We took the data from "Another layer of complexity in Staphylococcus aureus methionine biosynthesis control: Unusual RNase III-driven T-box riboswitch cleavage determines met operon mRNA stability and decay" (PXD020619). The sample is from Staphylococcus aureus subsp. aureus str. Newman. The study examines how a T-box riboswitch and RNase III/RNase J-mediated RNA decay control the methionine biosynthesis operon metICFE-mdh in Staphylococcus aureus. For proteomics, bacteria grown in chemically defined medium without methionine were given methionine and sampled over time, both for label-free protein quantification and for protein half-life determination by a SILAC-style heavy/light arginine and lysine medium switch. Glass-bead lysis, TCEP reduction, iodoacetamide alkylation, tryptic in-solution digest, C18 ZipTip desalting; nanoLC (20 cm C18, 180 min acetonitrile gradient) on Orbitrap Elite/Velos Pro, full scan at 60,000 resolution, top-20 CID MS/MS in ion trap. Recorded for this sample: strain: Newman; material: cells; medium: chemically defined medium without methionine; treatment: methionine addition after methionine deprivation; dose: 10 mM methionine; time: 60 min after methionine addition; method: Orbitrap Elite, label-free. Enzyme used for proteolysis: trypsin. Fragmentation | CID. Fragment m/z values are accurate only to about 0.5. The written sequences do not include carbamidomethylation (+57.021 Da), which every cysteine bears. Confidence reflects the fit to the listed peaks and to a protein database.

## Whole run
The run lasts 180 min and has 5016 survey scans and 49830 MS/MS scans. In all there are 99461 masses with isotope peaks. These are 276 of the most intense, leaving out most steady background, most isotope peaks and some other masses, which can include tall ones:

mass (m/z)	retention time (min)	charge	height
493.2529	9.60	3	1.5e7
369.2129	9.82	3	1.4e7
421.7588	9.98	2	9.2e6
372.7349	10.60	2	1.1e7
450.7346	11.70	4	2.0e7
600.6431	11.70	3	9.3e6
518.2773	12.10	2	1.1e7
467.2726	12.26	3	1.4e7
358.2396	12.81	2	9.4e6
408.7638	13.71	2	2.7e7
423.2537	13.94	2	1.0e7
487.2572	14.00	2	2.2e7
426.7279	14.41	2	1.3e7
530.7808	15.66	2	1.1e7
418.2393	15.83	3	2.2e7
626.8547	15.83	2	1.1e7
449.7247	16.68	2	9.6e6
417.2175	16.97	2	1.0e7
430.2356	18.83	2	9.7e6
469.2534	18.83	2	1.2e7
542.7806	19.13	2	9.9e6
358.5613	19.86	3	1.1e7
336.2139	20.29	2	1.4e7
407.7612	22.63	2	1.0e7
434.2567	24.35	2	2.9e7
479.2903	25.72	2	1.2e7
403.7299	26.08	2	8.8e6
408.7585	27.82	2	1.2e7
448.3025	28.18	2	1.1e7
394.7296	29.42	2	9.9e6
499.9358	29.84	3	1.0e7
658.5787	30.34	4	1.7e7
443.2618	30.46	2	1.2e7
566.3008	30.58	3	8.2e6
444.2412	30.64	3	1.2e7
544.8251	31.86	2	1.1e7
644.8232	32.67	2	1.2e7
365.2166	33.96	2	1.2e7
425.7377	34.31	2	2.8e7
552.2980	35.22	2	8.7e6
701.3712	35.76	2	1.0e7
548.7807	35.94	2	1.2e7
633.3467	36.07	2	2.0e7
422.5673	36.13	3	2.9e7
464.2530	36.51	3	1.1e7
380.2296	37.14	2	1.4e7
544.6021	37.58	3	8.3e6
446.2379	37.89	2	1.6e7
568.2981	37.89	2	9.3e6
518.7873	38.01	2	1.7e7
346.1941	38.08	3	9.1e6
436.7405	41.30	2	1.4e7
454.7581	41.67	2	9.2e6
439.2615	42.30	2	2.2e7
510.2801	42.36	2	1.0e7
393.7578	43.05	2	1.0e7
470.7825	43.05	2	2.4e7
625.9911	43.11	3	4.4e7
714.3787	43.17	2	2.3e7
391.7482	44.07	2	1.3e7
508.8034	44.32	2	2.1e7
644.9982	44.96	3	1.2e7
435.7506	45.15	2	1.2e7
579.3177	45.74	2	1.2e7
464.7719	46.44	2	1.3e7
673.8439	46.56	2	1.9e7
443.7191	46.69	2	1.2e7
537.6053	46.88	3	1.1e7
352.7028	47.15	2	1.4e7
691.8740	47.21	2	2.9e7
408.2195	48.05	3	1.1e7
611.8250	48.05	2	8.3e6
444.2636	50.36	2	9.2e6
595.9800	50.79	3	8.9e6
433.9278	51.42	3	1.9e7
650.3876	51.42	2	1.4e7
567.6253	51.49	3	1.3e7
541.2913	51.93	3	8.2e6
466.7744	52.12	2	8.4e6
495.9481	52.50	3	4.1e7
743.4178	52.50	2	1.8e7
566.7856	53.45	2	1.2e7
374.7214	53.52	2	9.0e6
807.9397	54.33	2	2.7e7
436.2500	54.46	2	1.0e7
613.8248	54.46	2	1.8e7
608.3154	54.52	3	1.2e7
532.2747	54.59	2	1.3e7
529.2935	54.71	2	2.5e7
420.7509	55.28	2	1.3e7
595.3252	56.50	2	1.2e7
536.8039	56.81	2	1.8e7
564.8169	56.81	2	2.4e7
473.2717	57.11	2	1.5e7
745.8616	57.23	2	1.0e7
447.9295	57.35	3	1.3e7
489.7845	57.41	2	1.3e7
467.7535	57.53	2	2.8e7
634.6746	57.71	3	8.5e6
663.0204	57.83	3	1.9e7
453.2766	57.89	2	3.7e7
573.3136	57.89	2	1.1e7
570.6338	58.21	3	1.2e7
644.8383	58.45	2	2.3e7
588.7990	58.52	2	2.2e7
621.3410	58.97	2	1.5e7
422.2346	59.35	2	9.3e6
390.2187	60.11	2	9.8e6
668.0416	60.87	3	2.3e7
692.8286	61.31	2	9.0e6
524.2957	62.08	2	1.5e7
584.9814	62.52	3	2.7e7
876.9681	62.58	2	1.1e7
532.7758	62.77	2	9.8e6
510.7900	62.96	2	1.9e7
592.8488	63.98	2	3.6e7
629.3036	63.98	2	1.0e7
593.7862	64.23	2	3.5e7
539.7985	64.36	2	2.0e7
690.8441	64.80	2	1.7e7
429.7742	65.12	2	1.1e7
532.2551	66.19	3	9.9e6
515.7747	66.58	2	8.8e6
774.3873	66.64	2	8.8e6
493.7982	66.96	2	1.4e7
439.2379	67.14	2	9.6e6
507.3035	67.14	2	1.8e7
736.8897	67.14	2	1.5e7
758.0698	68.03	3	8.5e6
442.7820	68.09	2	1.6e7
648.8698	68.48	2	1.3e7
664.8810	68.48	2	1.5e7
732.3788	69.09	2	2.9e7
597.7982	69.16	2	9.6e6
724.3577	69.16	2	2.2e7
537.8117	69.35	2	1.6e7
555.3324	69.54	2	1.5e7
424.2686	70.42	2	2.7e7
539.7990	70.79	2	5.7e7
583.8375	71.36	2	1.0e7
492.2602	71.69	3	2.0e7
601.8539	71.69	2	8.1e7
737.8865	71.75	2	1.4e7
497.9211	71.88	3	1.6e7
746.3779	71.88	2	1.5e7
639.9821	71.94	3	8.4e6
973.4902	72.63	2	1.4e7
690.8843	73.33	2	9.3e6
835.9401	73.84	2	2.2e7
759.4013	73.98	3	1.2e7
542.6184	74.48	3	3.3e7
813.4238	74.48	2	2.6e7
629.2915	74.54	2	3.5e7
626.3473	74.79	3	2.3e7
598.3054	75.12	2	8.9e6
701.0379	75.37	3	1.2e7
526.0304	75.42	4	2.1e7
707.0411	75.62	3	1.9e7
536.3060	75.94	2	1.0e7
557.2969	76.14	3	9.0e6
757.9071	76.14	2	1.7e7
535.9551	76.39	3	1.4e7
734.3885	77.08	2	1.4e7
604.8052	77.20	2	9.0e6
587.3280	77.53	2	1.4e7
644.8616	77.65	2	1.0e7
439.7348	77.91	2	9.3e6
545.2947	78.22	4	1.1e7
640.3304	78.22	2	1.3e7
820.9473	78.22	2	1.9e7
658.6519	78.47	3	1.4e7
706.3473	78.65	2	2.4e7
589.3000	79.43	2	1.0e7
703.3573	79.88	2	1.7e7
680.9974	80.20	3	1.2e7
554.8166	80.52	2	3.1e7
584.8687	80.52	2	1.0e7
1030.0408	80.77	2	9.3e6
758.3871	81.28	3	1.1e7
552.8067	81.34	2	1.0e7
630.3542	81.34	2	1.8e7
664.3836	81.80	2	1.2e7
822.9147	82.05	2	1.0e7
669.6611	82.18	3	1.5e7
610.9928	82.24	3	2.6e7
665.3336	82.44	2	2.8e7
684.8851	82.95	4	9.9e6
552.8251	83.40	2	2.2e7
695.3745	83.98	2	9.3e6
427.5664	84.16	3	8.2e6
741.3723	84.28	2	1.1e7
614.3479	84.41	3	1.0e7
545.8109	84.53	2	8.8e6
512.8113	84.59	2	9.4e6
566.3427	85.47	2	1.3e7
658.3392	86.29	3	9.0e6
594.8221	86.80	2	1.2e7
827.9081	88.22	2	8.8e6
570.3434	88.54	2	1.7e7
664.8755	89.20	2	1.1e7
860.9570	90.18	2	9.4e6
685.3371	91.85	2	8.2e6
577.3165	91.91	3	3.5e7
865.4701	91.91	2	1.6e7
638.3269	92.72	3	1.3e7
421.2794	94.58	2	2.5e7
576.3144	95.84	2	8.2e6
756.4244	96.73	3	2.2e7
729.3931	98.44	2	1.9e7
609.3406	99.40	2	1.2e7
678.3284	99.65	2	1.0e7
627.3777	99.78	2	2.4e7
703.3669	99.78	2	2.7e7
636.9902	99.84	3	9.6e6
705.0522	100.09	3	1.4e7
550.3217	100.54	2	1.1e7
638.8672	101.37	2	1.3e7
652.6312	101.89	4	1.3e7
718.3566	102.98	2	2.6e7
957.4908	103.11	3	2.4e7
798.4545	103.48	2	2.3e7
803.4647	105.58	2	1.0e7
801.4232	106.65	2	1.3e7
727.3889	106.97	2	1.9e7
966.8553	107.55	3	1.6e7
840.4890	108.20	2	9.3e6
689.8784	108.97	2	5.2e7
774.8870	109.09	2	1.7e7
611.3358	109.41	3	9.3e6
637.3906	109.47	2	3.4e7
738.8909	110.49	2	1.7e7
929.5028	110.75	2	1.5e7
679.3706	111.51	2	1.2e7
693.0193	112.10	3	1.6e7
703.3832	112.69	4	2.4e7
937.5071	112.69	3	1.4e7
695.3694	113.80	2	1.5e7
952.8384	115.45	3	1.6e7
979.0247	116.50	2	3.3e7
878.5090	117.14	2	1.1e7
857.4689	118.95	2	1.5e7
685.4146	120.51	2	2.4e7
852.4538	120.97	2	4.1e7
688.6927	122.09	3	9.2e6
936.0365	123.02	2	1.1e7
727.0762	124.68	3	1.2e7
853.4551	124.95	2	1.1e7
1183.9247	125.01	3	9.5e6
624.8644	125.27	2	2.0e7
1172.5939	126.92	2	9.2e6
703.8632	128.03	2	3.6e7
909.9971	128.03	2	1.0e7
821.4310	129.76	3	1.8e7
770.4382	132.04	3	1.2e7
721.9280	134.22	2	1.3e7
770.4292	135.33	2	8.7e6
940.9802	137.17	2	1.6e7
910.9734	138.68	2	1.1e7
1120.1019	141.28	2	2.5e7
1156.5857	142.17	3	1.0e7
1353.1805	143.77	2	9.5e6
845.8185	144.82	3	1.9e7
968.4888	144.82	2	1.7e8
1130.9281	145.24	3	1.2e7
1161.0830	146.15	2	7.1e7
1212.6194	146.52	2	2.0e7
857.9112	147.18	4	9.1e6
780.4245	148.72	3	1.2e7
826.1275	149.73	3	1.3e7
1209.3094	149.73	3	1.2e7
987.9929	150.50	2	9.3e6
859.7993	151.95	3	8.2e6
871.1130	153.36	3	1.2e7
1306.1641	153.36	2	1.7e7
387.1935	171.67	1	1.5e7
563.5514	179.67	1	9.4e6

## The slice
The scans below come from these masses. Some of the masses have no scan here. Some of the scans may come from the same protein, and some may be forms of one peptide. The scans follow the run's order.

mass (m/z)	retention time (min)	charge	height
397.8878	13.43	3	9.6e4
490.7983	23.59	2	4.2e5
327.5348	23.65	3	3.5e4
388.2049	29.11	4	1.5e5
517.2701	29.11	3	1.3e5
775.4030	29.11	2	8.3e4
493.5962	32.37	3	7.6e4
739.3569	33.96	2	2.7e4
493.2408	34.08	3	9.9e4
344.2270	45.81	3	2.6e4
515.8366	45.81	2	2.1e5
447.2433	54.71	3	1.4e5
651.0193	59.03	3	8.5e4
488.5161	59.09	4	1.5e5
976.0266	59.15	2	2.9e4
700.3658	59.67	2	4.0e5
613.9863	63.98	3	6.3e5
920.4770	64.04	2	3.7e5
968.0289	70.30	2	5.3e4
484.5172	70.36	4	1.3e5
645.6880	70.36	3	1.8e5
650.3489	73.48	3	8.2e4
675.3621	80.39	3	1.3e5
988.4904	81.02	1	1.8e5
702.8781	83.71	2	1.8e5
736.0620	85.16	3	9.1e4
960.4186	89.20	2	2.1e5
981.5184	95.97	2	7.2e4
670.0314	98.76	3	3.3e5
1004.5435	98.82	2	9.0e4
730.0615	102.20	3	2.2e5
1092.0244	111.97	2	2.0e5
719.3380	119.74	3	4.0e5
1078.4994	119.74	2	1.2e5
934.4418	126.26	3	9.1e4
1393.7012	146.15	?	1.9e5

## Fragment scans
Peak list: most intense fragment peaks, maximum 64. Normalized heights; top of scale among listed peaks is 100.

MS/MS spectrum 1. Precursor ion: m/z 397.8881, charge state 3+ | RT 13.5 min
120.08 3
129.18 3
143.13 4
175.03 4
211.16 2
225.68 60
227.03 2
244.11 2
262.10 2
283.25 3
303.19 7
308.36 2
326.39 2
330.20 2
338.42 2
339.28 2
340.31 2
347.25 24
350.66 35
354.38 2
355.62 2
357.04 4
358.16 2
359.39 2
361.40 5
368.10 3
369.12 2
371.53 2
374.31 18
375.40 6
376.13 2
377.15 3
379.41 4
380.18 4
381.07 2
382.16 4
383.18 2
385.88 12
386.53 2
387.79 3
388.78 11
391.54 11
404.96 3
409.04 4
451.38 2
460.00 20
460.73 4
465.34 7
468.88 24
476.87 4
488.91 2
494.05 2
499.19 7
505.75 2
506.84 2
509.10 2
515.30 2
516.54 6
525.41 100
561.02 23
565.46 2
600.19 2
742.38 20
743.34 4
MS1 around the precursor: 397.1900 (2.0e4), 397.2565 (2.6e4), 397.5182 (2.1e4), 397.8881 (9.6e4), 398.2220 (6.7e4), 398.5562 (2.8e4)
Fragment annotation:
120.08  immonium F
143.13  b2
175.03  y1
225.68  y3++
303.19  y2
347.25  y5++
350.66  y8+++
374.31  y9+++
460.00  y7-H2O++
468.88  y7++
499.19  b5
525.41  y8++
561.02  y9++
742.38  b7
743.34  b7 isotope
Candidate: AAIQDKDFKR
Conf.: 99%
From: diphosphomevalonate decarboxylase (mvaD, A0A0H3K6I2)

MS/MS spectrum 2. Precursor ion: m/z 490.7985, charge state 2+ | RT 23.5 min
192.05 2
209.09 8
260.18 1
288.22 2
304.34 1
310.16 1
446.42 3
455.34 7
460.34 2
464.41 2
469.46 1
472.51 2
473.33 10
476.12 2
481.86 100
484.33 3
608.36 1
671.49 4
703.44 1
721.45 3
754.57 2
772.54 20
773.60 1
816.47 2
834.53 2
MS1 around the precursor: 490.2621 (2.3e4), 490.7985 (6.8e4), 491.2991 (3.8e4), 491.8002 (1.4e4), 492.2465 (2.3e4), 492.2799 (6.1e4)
Fragment annotation:
209.09  b2
446.42  y8-H2O++
455.34  y8++
481.86  parent-H2O++
608.36  b6
671.49  y6
703.44  b7-H2O
721.45  b7
772.54  y7
773.60  y7 isotope
816.47  b8-H2O
834.53  b8
Candidate: AHTNIALIK
Conf.: 99%
From: diphosphomevalonate decarboxylase (mvaD, A0A0H3K6I2)

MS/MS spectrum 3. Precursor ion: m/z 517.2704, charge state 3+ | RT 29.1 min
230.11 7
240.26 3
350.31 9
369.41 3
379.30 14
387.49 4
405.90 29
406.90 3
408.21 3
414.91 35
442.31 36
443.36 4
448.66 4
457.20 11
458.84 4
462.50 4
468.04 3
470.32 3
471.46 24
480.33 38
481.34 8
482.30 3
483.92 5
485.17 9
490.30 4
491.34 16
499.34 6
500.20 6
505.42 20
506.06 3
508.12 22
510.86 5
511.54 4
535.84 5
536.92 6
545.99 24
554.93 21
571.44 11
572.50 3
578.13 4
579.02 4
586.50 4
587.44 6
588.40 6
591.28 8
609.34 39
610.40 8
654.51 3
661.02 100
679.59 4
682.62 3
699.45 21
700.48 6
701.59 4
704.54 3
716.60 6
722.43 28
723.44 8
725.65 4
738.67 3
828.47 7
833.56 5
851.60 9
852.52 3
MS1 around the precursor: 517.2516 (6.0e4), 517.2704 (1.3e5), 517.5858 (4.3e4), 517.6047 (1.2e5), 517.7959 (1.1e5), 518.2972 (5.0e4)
Fragment annotation:
350.31  b6++
379.30  y3
405.90  b7-H2O++
414.91  b7++
442.31  b4
443.36  b4 isotope
471.46  b8++
480.33  y4
490.30  y8++
535.84  b9++
545.99  y9-H2O++
554.93  y9++
571.44  b5
572.50  b5 isotope
609.34  y5
610.40  y5 isotope
699.45  b6
700.48  b6 isotope
722.43  y6
723.44  y6 isotope
828.47  b7
851.60  y7
852.52  y7 isotope
Candidate: VARDEKELETGFR
Conf.: 99%
From: Biotin carboxylase (accC, A0A0H3JRR2)

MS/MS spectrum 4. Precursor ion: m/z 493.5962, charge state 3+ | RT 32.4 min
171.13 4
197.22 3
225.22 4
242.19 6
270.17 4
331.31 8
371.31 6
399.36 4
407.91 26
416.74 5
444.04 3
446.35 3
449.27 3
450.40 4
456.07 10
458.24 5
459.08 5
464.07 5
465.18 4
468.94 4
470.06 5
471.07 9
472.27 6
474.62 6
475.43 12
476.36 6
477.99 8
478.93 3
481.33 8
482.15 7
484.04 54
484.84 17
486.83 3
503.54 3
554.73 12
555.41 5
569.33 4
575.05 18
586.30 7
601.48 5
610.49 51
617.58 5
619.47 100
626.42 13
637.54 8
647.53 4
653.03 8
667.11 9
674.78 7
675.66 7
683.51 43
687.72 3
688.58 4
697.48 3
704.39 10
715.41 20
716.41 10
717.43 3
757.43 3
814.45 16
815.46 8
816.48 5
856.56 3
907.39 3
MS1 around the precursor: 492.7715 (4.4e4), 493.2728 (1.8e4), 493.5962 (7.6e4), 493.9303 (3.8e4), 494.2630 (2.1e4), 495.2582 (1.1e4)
Fragment annotation:
225.22  b2-NH3
331.31  y3
371.31  b3
416.74  y7++
446.35  y4
456.07  y11+++
481.33  y8++
554.73  y9++
575.05  b9++
610.49  b10++
619.47  y10++
667.11  b11++
683.51  y11++
704.39  y6
814.45  y7-H2O
815.46  y7-H2O isotope
Candidate: LKEFEKEEDAIK
Conf.: 99%
From: Uncharacterized protein (NWMN_0958, A0A0H3KFP6)

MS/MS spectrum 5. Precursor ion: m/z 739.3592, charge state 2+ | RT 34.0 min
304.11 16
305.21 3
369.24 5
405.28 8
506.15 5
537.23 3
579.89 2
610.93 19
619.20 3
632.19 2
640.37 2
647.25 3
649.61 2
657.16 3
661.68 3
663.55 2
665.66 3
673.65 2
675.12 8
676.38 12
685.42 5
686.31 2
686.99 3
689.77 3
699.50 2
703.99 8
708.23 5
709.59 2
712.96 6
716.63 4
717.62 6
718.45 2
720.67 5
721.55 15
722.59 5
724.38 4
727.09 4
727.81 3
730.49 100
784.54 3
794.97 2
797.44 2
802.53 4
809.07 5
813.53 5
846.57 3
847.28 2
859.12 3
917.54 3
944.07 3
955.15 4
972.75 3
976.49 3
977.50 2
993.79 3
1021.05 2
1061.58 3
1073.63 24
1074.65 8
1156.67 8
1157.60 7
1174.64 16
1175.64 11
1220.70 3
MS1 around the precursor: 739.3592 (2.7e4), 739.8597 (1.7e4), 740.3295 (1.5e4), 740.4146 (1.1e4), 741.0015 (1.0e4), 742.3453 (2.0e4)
Fragment annotation:
304.11  y2
405.28  b3
506.15  y4
610.93  y10++
647.25  b5-H2O
676.38  y6
730.49  parent-H2O++
784.54  b6-H2O
802.53  b6
813.53  y7
972.75  b8
976.49  y8
977.50  y8 isotope
1073.63  y9
1074.65  y9 isotope
1156.67  b10-H2O
1174.64  b10
1175.64  b10 isotope
1220.70  y10
Candidate: EKFPYHGLSDER
Conf.: 99%
From: Phage protein (G0X02_00065, A0A6G4IQV2)

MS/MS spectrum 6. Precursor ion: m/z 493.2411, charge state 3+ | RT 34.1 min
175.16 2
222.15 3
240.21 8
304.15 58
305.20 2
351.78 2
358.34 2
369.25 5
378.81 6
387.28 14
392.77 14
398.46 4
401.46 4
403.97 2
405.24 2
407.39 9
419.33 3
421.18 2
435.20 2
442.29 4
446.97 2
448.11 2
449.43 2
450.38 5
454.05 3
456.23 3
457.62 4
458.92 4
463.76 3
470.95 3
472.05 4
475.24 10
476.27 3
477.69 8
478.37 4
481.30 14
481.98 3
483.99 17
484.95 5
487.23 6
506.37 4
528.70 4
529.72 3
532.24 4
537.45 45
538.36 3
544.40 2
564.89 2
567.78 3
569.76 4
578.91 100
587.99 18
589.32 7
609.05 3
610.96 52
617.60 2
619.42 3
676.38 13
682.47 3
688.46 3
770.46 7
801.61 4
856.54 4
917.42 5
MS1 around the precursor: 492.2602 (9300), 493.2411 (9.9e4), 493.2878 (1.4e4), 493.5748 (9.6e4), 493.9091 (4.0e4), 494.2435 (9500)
The same neutral mass as scan 5, in a different charge state and at about the same time. The peaks in common include that scan's b3, y2, y4, y6 and y10++.
Fragment annotation:
175.16  y1
240.21  b2-H2O
304.15  y2
387.28  b3-H2O
392.77  b6-H2O++
405.24  b3
407.39  y7++
419.33  y3
506.37  y4
537.45  y9++
578.91  b10-H2O++
587.99  b10++
610.96  y10++
619.42  y5
676.38  y6
Candidate: EKFPYHGLSDER
Conf.: 99%
From: Phage protein (G0X02_00065, A0A6G4IQV2)

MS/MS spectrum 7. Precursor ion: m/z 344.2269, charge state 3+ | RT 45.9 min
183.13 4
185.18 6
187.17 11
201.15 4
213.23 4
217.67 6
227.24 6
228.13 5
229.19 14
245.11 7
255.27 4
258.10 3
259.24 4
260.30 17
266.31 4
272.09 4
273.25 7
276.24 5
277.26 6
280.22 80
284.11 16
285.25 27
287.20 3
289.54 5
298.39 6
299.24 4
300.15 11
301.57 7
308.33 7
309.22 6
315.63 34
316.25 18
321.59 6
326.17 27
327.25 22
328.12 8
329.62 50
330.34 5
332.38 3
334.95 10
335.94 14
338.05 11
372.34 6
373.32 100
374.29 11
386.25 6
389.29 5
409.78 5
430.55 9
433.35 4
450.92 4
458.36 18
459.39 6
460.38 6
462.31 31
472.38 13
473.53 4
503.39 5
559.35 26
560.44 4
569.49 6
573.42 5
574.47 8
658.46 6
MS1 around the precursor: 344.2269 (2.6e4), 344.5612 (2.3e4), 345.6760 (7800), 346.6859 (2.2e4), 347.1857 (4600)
Fragment annotation:
187.17  y3++
260.30  y2
280.22  b5++
285.25  y5++
329.62  b6++
373.32  y3
374.29  y3 isotope
462.31  b4
472.38  y4
473.53  y4 isotope
559.35  b5
560.44  b5 isotope
569.49  y5
658.46  b6
Candidate: KIGYPVIIK
Conf.: 98%
From: Biotin carboxylase (accC, A0A0H3JRR2)

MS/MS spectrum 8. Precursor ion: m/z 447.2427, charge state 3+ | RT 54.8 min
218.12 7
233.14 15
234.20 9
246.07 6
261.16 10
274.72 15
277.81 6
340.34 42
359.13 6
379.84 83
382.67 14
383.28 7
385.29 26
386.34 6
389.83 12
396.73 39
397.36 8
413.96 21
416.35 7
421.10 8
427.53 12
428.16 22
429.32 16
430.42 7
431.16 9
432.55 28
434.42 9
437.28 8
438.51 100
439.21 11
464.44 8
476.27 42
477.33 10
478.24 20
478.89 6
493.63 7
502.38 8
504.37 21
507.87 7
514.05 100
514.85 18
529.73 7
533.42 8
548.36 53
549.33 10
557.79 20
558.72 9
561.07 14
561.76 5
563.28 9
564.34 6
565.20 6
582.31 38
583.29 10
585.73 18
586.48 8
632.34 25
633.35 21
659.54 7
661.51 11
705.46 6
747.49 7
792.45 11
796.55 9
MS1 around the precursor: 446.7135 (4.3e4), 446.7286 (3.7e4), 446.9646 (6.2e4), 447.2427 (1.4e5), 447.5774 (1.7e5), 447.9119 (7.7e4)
Fragment annotation: nothing assigned
Candidate: unassigned

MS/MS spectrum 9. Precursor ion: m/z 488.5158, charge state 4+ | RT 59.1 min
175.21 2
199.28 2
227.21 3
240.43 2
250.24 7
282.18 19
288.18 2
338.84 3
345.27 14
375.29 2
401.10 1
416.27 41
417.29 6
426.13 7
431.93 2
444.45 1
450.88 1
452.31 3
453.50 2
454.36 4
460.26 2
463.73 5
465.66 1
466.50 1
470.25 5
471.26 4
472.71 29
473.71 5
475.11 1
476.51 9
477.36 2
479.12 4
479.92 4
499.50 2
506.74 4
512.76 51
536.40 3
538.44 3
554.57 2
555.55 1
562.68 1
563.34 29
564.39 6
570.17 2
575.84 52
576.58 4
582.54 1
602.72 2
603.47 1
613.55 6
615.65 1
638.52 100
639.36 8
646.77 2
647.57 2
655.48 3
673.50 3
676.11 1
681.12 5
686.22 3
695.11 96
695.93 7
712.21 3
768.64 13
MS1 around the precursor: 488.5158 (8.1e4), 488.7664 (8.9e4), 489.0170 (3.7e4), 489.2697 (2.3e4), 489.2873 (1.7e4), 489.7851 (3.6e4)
Fragment annotation:
175.21  y1
199.28  a2
227.21  b2
282.18  y5++
345.27  y3
416.27  y4
417.29  y4 isotope
512.76  b13+++
563.34  y5
564.39  y5 isotope
575.84  y15+++
638.52  b11++
673.50  y12++
695.11  b12++
768.64  b13++
Candidate: LIIHEPTRDEAIM(+15.99)AGIR
Conf.: 99%
From: Biotin carboxylase (accC, A0A0H3JRR2)

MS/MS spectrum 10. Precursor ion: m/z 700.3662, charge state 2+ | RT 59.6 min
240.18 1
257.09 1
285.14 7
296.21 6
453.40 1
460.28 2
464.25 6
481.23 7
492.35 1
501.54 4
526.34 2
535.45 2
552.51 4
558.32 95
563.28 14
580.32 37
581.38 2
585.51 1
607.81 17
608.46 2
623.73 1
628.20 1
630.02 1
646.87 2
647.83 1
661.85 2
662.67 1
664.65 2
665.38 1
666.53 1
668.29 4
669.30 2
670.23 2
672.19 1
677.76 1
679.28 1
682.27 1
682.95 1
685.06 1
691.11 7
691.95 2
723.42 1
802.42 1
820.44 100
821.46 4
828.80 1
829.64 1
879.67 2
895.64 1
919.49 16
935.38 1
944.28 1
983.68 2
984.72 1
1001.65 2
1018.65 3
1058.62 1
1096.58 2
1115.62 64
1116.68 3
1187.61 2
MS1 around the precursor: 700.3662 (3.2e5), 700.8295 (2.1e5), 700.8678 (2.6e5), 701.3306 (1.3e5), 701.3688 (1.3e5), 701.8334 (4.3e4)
Fragment annotation:
285.14  b3
481.23  b5
558.32  y11++
563.28  b6-NH3
580.32  b6
581.38  b6 isotope
607.81  y12++
820.44  y8
821.46  b9
919.49  y9
1018.65  y10
1115.62  y11
1116.68  y11 isotope
Candidate: ANVPVVPGSDGLM(+15.99)K
Conf.: 99%
From: Biotin carboxylase (accC, A0A0H3JRR2)

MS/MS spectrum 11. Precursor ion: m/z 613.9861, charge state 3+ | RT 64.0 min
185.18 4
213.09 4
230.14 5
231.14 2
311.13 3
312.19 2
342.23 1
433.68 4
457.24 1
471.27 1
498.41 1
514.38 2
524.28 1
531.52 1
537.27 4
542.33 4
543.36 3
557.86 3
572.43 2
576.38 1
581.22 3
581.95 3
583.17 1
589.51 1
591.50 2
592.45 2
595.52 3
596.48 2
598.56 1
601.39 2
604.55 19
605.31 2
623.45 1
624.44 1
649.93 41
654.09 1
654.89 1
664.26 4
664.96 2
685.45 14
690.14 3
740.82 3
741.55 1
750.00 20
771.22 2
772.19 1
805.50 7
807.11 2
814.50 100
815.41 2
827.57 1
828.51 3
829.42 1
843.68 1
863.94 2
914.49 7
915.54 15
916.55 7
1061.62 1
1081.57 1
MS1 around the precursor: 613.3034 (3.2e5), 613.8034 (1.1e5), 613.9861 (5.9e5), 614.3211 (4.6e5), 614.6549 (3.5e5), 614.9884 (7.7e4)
Fragment annotation:
185.18  a2
213.09  b2
433.68  y11+++
542.33  b5
557.86  y9++
601.39  y10++
649.93  y11++
685.45  y12++
750.00  y13++
814.50  y14++
863.94  y15++
Candidate: LVEEAPSPILDDETRR
Conf.: 90%
From: Biotin carboxylase (accC, A0A0H3JRR2)

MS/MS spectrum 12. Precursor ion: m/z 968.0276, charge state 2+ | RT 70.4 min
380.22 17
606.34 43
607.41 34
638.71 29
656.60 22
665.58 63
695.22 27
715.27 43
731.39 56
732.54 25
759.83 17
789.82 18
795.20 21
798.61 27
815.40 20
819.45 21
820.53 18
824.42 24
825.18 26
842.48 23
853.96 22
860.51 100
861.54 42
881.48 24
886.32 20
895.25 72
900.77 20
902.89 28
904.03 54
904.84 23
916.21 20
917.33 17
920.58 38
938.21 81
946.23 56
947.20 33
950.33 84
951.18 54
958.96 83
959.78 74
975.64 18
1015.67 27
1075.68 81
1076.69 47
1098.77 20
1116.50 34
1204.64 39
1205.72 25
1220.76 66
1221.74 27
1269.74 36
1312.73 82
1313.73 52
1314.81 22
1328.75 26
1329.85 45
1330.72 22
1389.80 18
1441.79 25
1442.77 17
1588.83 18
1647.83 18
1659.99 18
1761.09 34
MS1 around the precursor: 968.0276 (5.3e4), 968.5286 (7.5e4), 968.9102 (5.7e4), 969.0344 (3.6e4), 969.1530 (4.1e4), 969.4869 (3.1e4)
Fragment annotation:
606.34  b5
656.60  y12-H2O++
665.58  y12++
731.39  y7
732.54  y7 isotope
798.61  y14++
824.42  b15++
842.48  y8-H2O
860.51  y8
861.54  y8 isotope
958.96  parent-H2O++
975.64  y9
1075.68  b9
1076.69  b9 isotope
1204.64  b10
1205.72  b10 isotope
1329.85  y12
1330.72  y12 isotope
1441.79  y13-NH3
1442.77  y13-NH3 isotope
1647.83  b15
1761.09  b16
Candidate: LIIHEPTRDEAIMAGIR
Conf.: 99%
From: Biotin carboxylase (accC, A0A0H3JRR2)

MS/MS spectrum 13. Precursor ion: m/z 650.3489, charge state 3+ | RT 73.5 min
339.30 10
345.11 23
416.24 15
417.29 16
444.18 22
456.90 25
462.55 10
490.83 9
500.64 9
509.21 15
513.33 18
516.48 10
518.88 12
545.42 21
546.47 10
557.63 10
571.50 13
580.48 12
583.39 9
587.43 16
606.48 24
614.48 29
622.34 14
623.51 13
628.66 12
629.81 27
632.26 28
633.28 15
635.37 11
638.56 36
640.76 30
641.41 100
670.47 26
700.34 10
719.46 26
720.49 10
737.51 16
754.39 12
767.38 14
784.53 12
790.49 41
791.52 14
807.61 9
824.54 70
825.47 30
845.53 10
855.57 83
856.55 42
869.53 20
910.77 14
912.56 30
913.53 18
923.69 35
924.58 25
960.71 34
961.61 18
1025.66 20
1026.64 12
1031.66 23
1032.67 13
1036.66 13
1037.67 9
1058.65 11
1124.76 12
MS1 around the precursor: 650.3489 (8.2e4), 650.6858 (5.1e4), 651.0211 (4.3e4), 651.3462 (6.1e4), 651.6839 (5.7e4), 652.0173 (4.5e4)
Fragment annotation:
456.90  b7++
462.55  y8++
513.33  b8++
518.88  y9++
606.48  b10++ or y5-NH3
670.47  b5
719.46  y6-H2O
737.51  y6
784.53  b6
824.54  y7
825.47  y7 isotope
912.56  b7
913.53  b7 isotope
923.69  y8
924.58  y8 isotope
1025.66  b8
1026.64  b8 isotope
1036.66  y9
1037.67  y9 isotope
1124.76  b9
Candidate: RVEWVNQLVSNSFNKK with an M+1 precursor
Conf.: 60%
Runners-up: RVEWVNQ(+0.98)LVSNSFNKK - 15%; RVEWVNQLVSN(+0.98)SFNKK - 10%
From: Hydrolase (NWMN_1210, A0A0H3KG67)

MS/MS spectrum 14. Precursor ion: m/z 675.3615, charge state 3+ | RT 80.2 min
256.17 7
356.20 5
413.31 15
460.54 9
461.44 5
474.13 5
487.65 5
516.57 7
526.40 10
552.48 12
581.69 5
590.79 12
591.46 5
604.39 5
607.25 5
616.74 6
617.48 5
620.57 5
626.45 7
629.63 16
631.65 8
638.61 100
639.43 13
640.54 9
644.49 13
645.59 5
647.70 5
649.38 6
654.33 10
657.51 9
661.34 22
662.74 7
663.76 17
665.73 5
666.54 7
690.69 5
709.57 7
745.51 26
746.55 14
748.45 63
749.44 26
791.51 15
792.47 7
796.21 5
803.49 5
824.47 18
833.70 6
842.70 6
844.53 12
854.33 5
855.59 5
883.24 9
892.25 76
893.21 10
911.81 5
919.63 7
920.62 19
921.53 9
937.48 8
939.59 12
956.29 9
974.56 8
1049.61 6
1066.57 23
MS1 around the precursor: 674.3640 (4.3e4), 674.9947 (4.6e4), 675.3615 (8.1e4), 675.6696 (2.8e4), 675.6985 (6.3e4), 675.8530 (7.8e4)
Fragment annotation:
590.79  b10++
607.25  b5
626.45  y6-H2O
644.49  y6
645.59  y6 isotope
661.34  y12++
709.57  y13++
745.51  y7
746.55  y7 isotope
803.49  b7
824.47  b15-H2O++
842.70  y15++
844.53  y8
883.24  y16-H2O++
892.25  y16++
939.59  b17++
956.29  y17++
974.56  y9-NH3
Candidate: IQVEHPVTEM(+15.99)VTGIDLVK
Conf.: 99%
From: Biotin carboxylase (accC, A0A0H3JRR2)

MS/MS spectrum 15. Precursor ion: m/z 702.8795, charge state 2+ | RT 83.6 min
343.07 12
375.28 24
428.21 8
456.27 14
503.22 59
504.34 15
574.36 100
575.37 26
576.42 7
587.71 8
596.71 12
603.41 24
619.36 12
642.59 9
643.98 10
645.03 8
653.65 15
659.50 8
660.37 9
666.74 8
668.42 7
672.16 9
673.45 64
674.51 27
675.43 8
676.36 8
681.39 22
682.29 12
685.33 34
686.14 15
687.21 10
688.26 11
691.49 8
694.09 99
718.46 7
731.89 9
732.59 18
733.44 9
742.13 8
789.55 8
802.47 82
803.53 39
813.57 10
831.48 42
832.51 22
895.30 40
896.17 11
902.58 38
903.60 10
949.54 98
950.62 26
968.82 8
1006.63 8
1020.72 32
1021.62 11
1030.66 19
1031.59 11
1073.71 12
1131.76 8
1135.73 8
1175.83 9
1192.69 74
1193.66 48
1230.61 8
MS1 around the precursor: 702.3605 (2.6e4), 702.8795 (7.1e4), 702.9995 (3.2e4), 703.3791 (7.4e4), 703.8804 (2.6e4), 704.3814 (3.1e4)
Fragment annotation:
375.28  y3
428.21  a5
456.27  b5
503.22  y4
504.34  y4 isotope
574.36  y5
575.37  y5 isotope
603.41  b6
653.65  y12++
673.45  y6
674.51  y6 isotope
694.09  parent-H2O++
802.47  y7
803.53  y7 isotope
831.48  b8
832.51  b8 isotope
902.58  b9
903.60  b9 isotope
949.54  y8
950.62  y8 isotope
1020.72  y9
1021.62  y9 isotope
1030.66  b10
1031.59  b10 isotope
1131.76  b11
1135.73  y10
1192.69  y11
1193.66  y11 isotope
1230.61  b12
Candidate: VIGDAFEVAQTVR
Conf.: 99%
From: Hydrolase (NWMN_1210, A0A0H3KG67)

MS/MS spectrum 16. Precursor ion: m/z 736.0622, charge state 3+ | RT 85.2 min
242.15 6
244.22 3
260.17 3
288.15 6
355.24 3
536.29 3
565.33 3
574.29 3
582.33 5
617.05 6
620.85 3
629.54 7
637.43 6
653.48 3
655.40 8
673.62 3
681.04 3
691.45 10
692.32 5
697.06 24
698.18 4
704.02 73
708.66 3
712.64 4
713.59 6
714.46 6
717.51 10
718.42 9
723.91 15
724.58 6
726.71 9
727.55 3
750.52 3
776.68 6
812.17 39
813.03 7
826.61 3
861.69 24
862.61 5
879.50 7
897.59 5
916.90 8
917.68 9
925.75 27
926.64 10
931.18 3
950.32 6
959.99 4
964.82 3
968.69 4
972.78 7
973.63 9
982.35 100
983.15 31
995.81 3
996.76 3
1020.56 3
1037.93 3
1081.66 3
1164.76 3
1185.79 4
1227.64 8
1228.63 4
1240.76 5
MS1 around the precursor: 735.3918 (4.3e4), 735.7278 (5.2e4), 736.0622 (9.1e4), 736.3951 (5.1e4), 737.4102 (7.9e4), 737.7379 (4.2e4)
Fragment annotation:
260.17  y2
355.24  b3
565.33  b5-NH3
582.33  b5
617.05  y10++
653.48  b6
776.68  y13++
812.17  y14++
861.69  y15++
925.75  y16++
982.35  y17++
1020.56  y8
Candidate: LQLQVAM(+15.99)GDVLPYKQEDIK with an M+2 precursor
Conf.: 90%
From: Biotin carboxylase (accC, A0A0H3JRR2)

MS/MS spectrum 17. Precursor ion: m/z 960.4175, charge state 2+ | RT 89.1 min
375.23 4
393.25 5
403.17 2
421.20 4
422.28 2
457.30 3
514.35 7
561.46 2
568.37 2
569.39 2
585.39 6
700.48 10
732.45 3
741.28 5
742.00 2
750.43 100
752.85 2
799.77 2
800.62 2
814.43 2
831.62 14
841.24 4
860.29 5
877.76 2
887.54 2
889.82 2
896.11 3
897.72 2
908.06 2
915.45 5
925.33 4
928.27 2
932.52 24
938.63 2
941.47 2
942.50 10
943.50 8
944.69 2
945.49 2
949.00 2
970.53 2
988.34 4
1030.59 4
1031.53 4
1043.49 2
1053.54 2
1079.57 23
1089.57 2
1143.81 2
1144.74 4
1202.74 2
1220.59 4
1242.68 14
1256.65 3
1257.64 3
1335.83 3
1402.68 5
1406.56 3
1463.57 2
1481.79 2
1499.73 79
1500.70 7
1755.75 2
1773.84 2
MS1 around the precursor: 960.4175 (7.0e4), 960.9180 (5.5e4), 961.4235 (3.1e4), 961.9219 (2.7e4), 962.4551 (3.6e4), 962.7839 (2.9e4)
Fragment annotation:
393.25  a4
403.17  b4-H2O
421.20  b4
457.30  y4
514.35  y5
568.37  y6-NH3
585.39  y6
700.48  y7
750.43  y13++
814.43  y8-NH3
831.62  y8
841.24  b7
896.11  y16++
915.45  y9-NH3
932.52  y9
970.53  b8-H2O
988.34  b8
1079.57  y10
1089.57  b9
1220.59  b10
1242.68  y11
1402.68  y12
1406.56  b12
1463.57  b13
1499.73  y13
1500.70  y13 isotope
1755.75  b16-H2O
Candidate: EAGYPCYFTMDAGPNVK
Conf.: 99%
From: diphosphomevalonate decarboxylase (mvaD, A0A0H3K6I2)

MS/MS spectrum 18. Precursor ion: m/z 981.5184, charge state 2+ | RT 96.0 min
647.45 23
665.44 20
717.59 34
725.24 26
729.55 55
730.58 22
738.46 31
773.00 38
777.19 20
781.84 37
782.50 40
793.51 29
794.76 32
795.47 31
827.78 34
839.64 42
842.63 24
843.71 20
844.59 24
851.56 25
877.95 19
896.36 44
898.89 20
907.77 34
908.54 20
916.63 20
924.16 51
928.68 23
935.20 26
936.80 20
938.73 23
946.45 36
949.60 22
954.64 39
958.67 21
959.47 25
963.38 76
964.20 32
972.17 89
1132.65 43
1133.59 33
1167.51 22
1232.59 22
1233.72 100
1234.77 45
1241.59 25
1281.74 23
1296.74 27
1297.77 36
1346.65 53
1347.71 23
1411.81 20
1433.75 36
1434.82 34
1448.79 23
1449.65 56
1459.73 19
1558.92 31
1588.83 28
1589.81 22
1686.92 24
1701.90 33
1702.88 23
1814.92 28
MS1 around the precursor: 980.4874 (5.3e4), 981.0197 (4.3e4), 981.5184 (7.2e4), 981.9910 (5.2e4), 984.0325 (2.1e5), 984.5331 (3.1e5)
Fragment annotation:
717.59  y12++
729.55  y6
730.58  y6 isotope
839.64  y14++
844.59  y7
851.56  b15++
972.17  parent-H2O++
1132.65  y9
1133.59  y9 isotope
1232.59  b11
1233.72  y10
1234.77  y10 isotope
1346.65  y11
1347.71  y11 isotope
1433.75  y12
1434.82  y12 isotope
1459.73  b13
1588.83  b14
1589.81  b14 isotope
1701.90  b15
1702.88  b15 isotope
1814.92  b16
Candidate: GLIDESLTCQDKVELIK with an M+1 precursor
Conf.: 99%
From: Sigma factor sigB regulation protein (rsbU, A0A0H3KE27)

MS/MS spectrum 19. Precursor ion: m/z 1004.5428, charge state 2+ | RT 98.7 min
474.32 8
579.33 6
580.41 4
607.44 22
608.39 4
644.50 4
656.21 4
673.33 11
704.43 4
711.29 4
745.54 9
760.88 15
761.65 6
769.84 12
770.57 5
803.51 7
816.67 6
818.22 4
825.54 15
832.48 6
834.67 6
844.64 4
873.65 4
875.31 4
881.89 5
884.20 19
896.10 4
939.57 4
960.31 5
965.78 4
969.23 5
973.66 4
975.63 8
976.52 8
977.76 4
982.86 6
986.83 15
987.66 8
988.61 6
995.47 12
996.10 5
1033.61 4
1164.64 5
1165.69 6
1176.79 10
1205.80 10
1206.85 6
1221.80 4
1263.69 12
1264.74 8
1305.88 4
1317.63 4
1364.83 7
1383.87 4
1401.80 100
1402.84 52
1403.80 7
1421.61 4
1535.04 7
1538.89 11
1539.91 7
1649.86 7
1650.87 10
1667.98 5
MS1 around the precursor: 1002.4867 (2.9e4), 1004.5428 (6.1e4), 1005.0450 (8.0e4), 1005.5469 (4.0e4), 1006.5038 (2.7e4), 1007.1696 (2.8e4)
Compared with scan 14, this peptide measures about 15.99 Da lighter. Shared peaks include scan 14's b5, b7, y6, y7 and y8. Moved by the same mass, divided by the ion's charge: that scan's y15++ to 834.67, y16++ to 884.20.
Fragment annotation:
474.32  y4
579.33  a5
607.44  b5
608.39  b5 isotope
644.50  y6
704.43  b6
745.54  y7
769.84  y14++
803.51  b7
825.54  b15++ or y15-H2O++
834.67  y15++
844.64  y8
884.20  y16++
975.63  y9
995.47  parent-H2O++
1033.61  b9
1164.64  b10
1205.80  y11
1206.85  y11 isotope
1263.69  b11
1264.74  b11 isotope
1364.83  b12
1383.87  y13-H2O
1401.80  y13
1402.84  y13 isotope
1538.89  y14
1539.91  y14 isotope
1649.86  b15
1650.87  y15-NH3
1667.98  y15
Candidate: IQVEHPVTEMVTGIDLVK
Conf.: 99%
From: Biotin carboxylase (accC, A0A0H3JRR2)

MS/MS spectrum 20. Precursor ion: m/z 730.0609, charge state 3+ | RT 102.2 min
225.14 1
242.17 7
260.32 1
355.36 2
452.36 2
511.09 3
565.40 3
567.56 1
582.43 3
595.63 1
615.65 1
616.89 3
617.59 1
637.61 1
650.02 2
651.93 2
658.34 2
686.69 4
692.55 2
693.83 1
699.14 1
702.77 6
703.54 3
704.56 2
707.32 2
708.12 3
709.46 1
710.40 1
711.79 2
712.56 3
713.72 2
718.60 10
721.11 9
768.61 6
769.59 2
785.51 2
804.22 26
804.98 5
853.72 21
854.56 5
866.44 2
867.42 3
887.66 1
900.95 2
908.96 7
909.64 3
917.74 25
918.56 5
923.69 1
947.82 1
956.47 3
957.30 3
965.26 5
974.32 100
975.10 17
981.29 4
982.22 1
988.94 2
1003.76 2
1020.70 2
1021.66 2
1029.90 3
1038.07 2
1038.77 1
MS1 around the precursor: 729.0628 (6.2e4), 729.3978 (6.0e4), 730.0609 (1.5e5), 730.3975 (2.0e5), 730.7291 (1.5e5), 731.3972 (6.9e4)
Fragment annotation:
565.40  b5-NH3
582.43  b5
616.89  y10++
702.77  y12++
768.61  y13++
804.22  y14++
853.72  y15++
917.74  y16++
956.47  b9
974.32  y17++
1020.70  y8
1021.66  y8 isotope
Candidate: LQLQVAMGDVLPYKQEDIK
Conf.: 99%
From: Biotin carboxylase (accC, A0A0H3JRR2)

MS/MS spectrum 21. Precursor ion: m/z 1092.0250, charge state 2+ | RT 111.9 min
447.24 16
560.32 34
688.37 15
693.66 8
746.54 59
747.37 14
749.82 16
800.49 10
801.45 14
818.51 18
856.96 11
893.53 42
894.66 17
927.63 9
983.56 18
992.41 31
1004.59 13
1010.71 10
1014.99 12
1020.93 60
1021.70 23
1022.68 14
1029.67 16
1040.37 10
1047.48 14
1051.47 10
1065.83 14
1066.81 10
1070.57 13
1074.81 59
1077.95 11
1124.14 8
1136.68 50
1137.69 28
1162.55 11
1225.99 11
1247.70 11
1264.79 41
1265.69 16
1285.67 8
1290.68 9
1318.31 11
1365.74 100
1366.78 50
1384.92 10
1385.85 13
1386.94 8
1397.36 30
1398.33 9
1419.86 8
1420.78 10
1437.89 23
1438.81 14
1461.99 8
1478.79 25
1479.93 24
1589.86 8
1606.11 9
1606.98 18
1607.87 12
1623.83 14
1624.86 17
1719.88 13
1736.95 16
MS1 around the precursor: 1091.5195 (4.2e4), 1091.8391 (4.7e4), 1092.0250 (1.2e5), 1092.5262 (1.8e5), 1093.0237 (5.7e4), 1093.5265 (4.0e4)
Fragment annotation:
447.24  y4
560.32  y5
688.37  b6-NH3
746.54  y6
747.37  y6 isotope
800.49  b7-H2O
801.45  b7-NH3
818.51  b7
893.53  y7
894.66  y7 isotope
992.41  y16++
1004.59  y8-NH3
1029.67  b9-H2O
1047.48  b9
1136.68  y9
1137.69  y9 isotope
1162.55  b10
1247.70  y10-NH3
1264.79  y10
1265.69  y10 isotope
1290.68  b11
1365.74  y11
1366.78  y11 isotope
1419.86  b12-H2O
1420.78  b12-NH3
1437.89  b12
1438.81  b12 isotope
1478.79  y12
1479.93  y12 isotope
1589.86  y13-NH3
1606.98  y13
1607.87  y13 isotope
1623.83  b13
1624.86  b13 isotope
1719.88  b14-NH3
1736.95  b14
Candidate: VTFNDQLTQDQFWLNGEK
Conf.: 99%
From: diphosphomevalonate decarboxylase (mvaD, A0A0H3K6I2)

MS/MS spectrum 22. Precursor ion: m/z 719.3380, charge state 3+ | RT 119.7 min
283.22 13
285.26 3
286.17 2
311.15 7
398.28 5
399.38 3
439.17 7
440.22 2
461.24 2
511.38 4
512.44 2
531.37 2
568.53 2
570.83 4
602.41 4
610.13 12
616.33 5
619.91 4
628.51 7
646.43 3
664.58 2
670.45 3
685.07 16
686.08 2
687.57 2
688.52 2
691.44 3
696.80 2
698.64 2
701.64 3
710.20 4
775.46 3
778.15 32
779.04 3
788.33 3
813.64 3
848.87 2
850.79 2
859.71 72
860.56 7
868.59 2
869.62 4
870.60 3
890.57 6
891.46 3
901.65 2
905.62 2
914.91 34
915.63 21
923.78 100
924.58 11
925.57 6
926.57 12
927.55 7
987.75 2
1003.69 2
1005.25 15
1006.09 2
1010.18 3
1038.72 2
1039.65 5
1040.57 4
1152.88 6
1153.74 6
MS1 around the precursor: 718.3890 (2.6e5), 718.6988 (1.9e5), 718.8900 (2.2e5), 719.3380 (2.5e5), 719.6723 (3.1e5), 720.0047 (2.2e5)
Fragment annotation:
283.22  a2
311.15  b2
439.17  b3
440.22  b3 isotope
531.37  y5
570.83  y10++
602.41  b4
610.13  y15-H2O+++
646.43  y6
685.07  y12++
691.44  b10++
775.46  y7
778.15  y13++
788.33  b5
813.64  b12++
859.71  y14++
890.57  y8
891.46  y8 isotope
905.62  b14++
914.91  y15-H2O++ or y15-NH3++
923.78  y15++
1005.25  y16++
1153.74  b8
Candidate: FYQYWLDHIDEDLAEAK
Conf.: 99%
From: diphosphomevalonate decarboxylase (mvaD, A0A0H3K6I2)

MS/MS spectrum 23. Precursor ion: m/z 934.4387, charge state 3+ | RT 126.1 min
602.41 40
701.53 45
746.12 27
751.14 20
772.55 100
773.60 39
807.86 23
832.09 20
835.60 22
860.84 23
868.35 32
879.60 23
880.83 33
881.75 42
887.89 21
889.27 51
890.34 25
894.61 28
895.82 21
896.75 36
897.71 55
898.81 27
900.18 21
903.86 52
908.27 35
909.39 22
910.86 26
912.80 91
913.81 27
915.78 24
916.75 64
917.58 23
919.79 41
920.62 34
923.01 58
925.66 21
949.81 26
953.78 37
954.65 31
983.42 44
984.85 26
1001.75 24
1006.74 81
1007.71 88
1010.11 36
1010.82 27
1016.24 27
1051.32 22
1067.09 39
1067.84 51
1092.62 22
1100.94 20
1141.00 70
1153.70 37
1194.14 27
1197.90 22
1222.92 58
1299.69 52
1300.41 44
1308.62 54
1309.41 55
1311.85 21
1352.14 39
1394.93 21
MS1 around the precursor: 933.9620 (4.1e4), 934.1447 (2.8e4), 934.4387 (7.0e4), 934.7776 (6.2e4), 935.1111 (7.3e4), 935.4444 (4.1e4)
Fragment annotation:
602.41  y6
701.53  y7
746.12  b13++
772.55  y8
773.60  y8 isotope
953.78  y18++
1006.74  y10
1010.11  y19++
1051.32  b19++
1067.09  y20++
1100.94  b20++
1141.00  y21++
1153.70  y11
1299.69  b24++
1311.85  y13
Candidate: VSGDYFNLIDHNDGTM(+15.99)SFAVADVIGK
Conf.: 90%
From: Sigma factor sigB regulation protein (rsbU, A0A0H3KE27)

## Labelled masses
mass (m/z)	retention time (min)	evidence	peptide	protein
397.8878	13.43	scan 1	AAIQDKDFKR	mvaD
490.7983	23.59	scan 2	AHTNIALIK	mvaD
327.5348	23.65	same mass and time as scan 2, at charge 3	AHTNIALIK	mvaD
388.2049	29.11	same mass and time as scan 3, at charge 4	VARDEKELETGFR	accC
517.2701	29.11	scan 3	VARDEKELETGFR	accC
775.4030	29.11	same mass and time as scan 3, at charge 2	VARDEKELETGFR	accC
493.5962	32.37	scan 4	LKEFEKEEDAIK	Uncharacterized protein (A0A0H3KFP6)
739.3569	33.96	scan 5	EKFPYHGLSDER	Phage protein (A0A6G4IQV2)
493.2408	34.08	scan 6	EKFPYHGLSDER	Phage protein (A0A6G4IQV2)
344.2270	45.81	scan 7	KIGYPVIIK	accC
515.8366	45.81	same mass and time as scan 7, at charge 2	KIGYPVIIK	accC
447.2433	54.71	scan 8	unknown	-
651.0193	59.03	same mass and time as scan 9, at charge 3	LIIHEPTRDEAIM(+15.99)AGIR	accC
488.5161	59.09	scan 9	LIIHEPTRDEAIM(+15.99)AGIR	accC
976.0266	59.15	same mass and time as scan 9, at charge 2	LIIHEPTRDEAIM(+15.99)AGIR	accC
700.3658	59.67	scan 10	ANVPVVPGSDGLM(+15.99)K	accC
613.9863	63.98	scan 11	LVEEAPSPILDDETRR	accC
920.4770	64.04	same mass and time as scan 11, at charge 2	LVEEAPSPILDDETRR	accC
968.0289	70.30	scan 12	LIIHEPTRDEAIMAGIR	accC
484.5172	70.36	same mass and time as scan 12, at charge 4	LIIHEPTRDEAIMAGIR	accC
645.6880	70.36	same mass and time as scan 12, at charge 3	LIIHEPTRDEAIMAGIR	accC
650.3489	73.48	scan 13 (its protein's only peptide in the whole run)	RVEWVNQLVSNSFNKK with an M+1 precursor (modification uncertain)	Hydrolase (A0A0H3KG67) (rests on one peptide)
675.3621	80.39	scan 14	IQVEHPVTEM(+15.99)VTGIDLVK	accC
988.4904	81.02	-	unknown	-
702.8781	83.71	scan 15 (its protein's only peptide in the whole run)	VIGDAFEVAQTVR	Hydrolase (A0A0H3KG67) (rests on one peptide)
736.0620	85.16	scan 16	LQLQVAM(+15.99)GDVLPYKQEDIK with an M+2 precursor	accC
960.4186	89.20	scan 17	EAGYPCYFTMDAGPNVK	mvaD
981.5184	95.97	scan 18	GLIDESLTCQDKVELIK with an M+1 precursor	rsbU
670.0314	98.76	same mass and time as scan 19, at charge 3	IQVEHPVTEMVTGIDLVK	accC
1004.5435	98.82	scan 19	IQVEHPVTEMVTGIDLVK	accC
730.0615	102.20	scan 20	LQLQVAMGDVLPYKQEDIK	accC
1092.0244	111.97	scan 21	VTFNDQLTQDQFWLNGEK	mvaD
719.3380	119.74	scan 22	FYQYWLDHIDEDLAEAK	mvaD
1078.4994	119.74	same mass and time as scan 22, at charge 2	FYQYWLDHIDEDLAEAK	mvaD
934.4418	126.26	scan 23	VSGDYFNLIDHNDGTM(+15.99)SFAVADVIGK	rsbU
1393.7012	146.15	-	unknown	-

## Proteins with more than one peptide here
- Scans 1, 2, 17, 21 and 22: 5 peptides of diphosphomevalonate decarboxylase (mvaD, A0A0H3K6I2). These scans cover residues 9-17, 47-64, 205-231 and 273-289 of its 327 residues.
- Scans 3, 7, 9, 10, 11, 12, 14, 16, 19 and 20: 7 peptides of Biotin carboxylase (accC, A0A0H3JRR2). These scans cover residues 125-138, 149-157, 169-181, 237-252, 293-329 and 389-405 of its 451 residues.
- Scans 13 and 15: 2 peptides of Hydrolase (NWMN_1210, A0A0H3KG67). These scans cover residues 84-96 and 161-176 of its 304 residues.
- Scans 18 and 23: 2 peptides of Sigma factor sigB regulation protein (rsbU, A0A0H3KE27). These scans cover residues 10-26 and 131-156 of its 333 residues.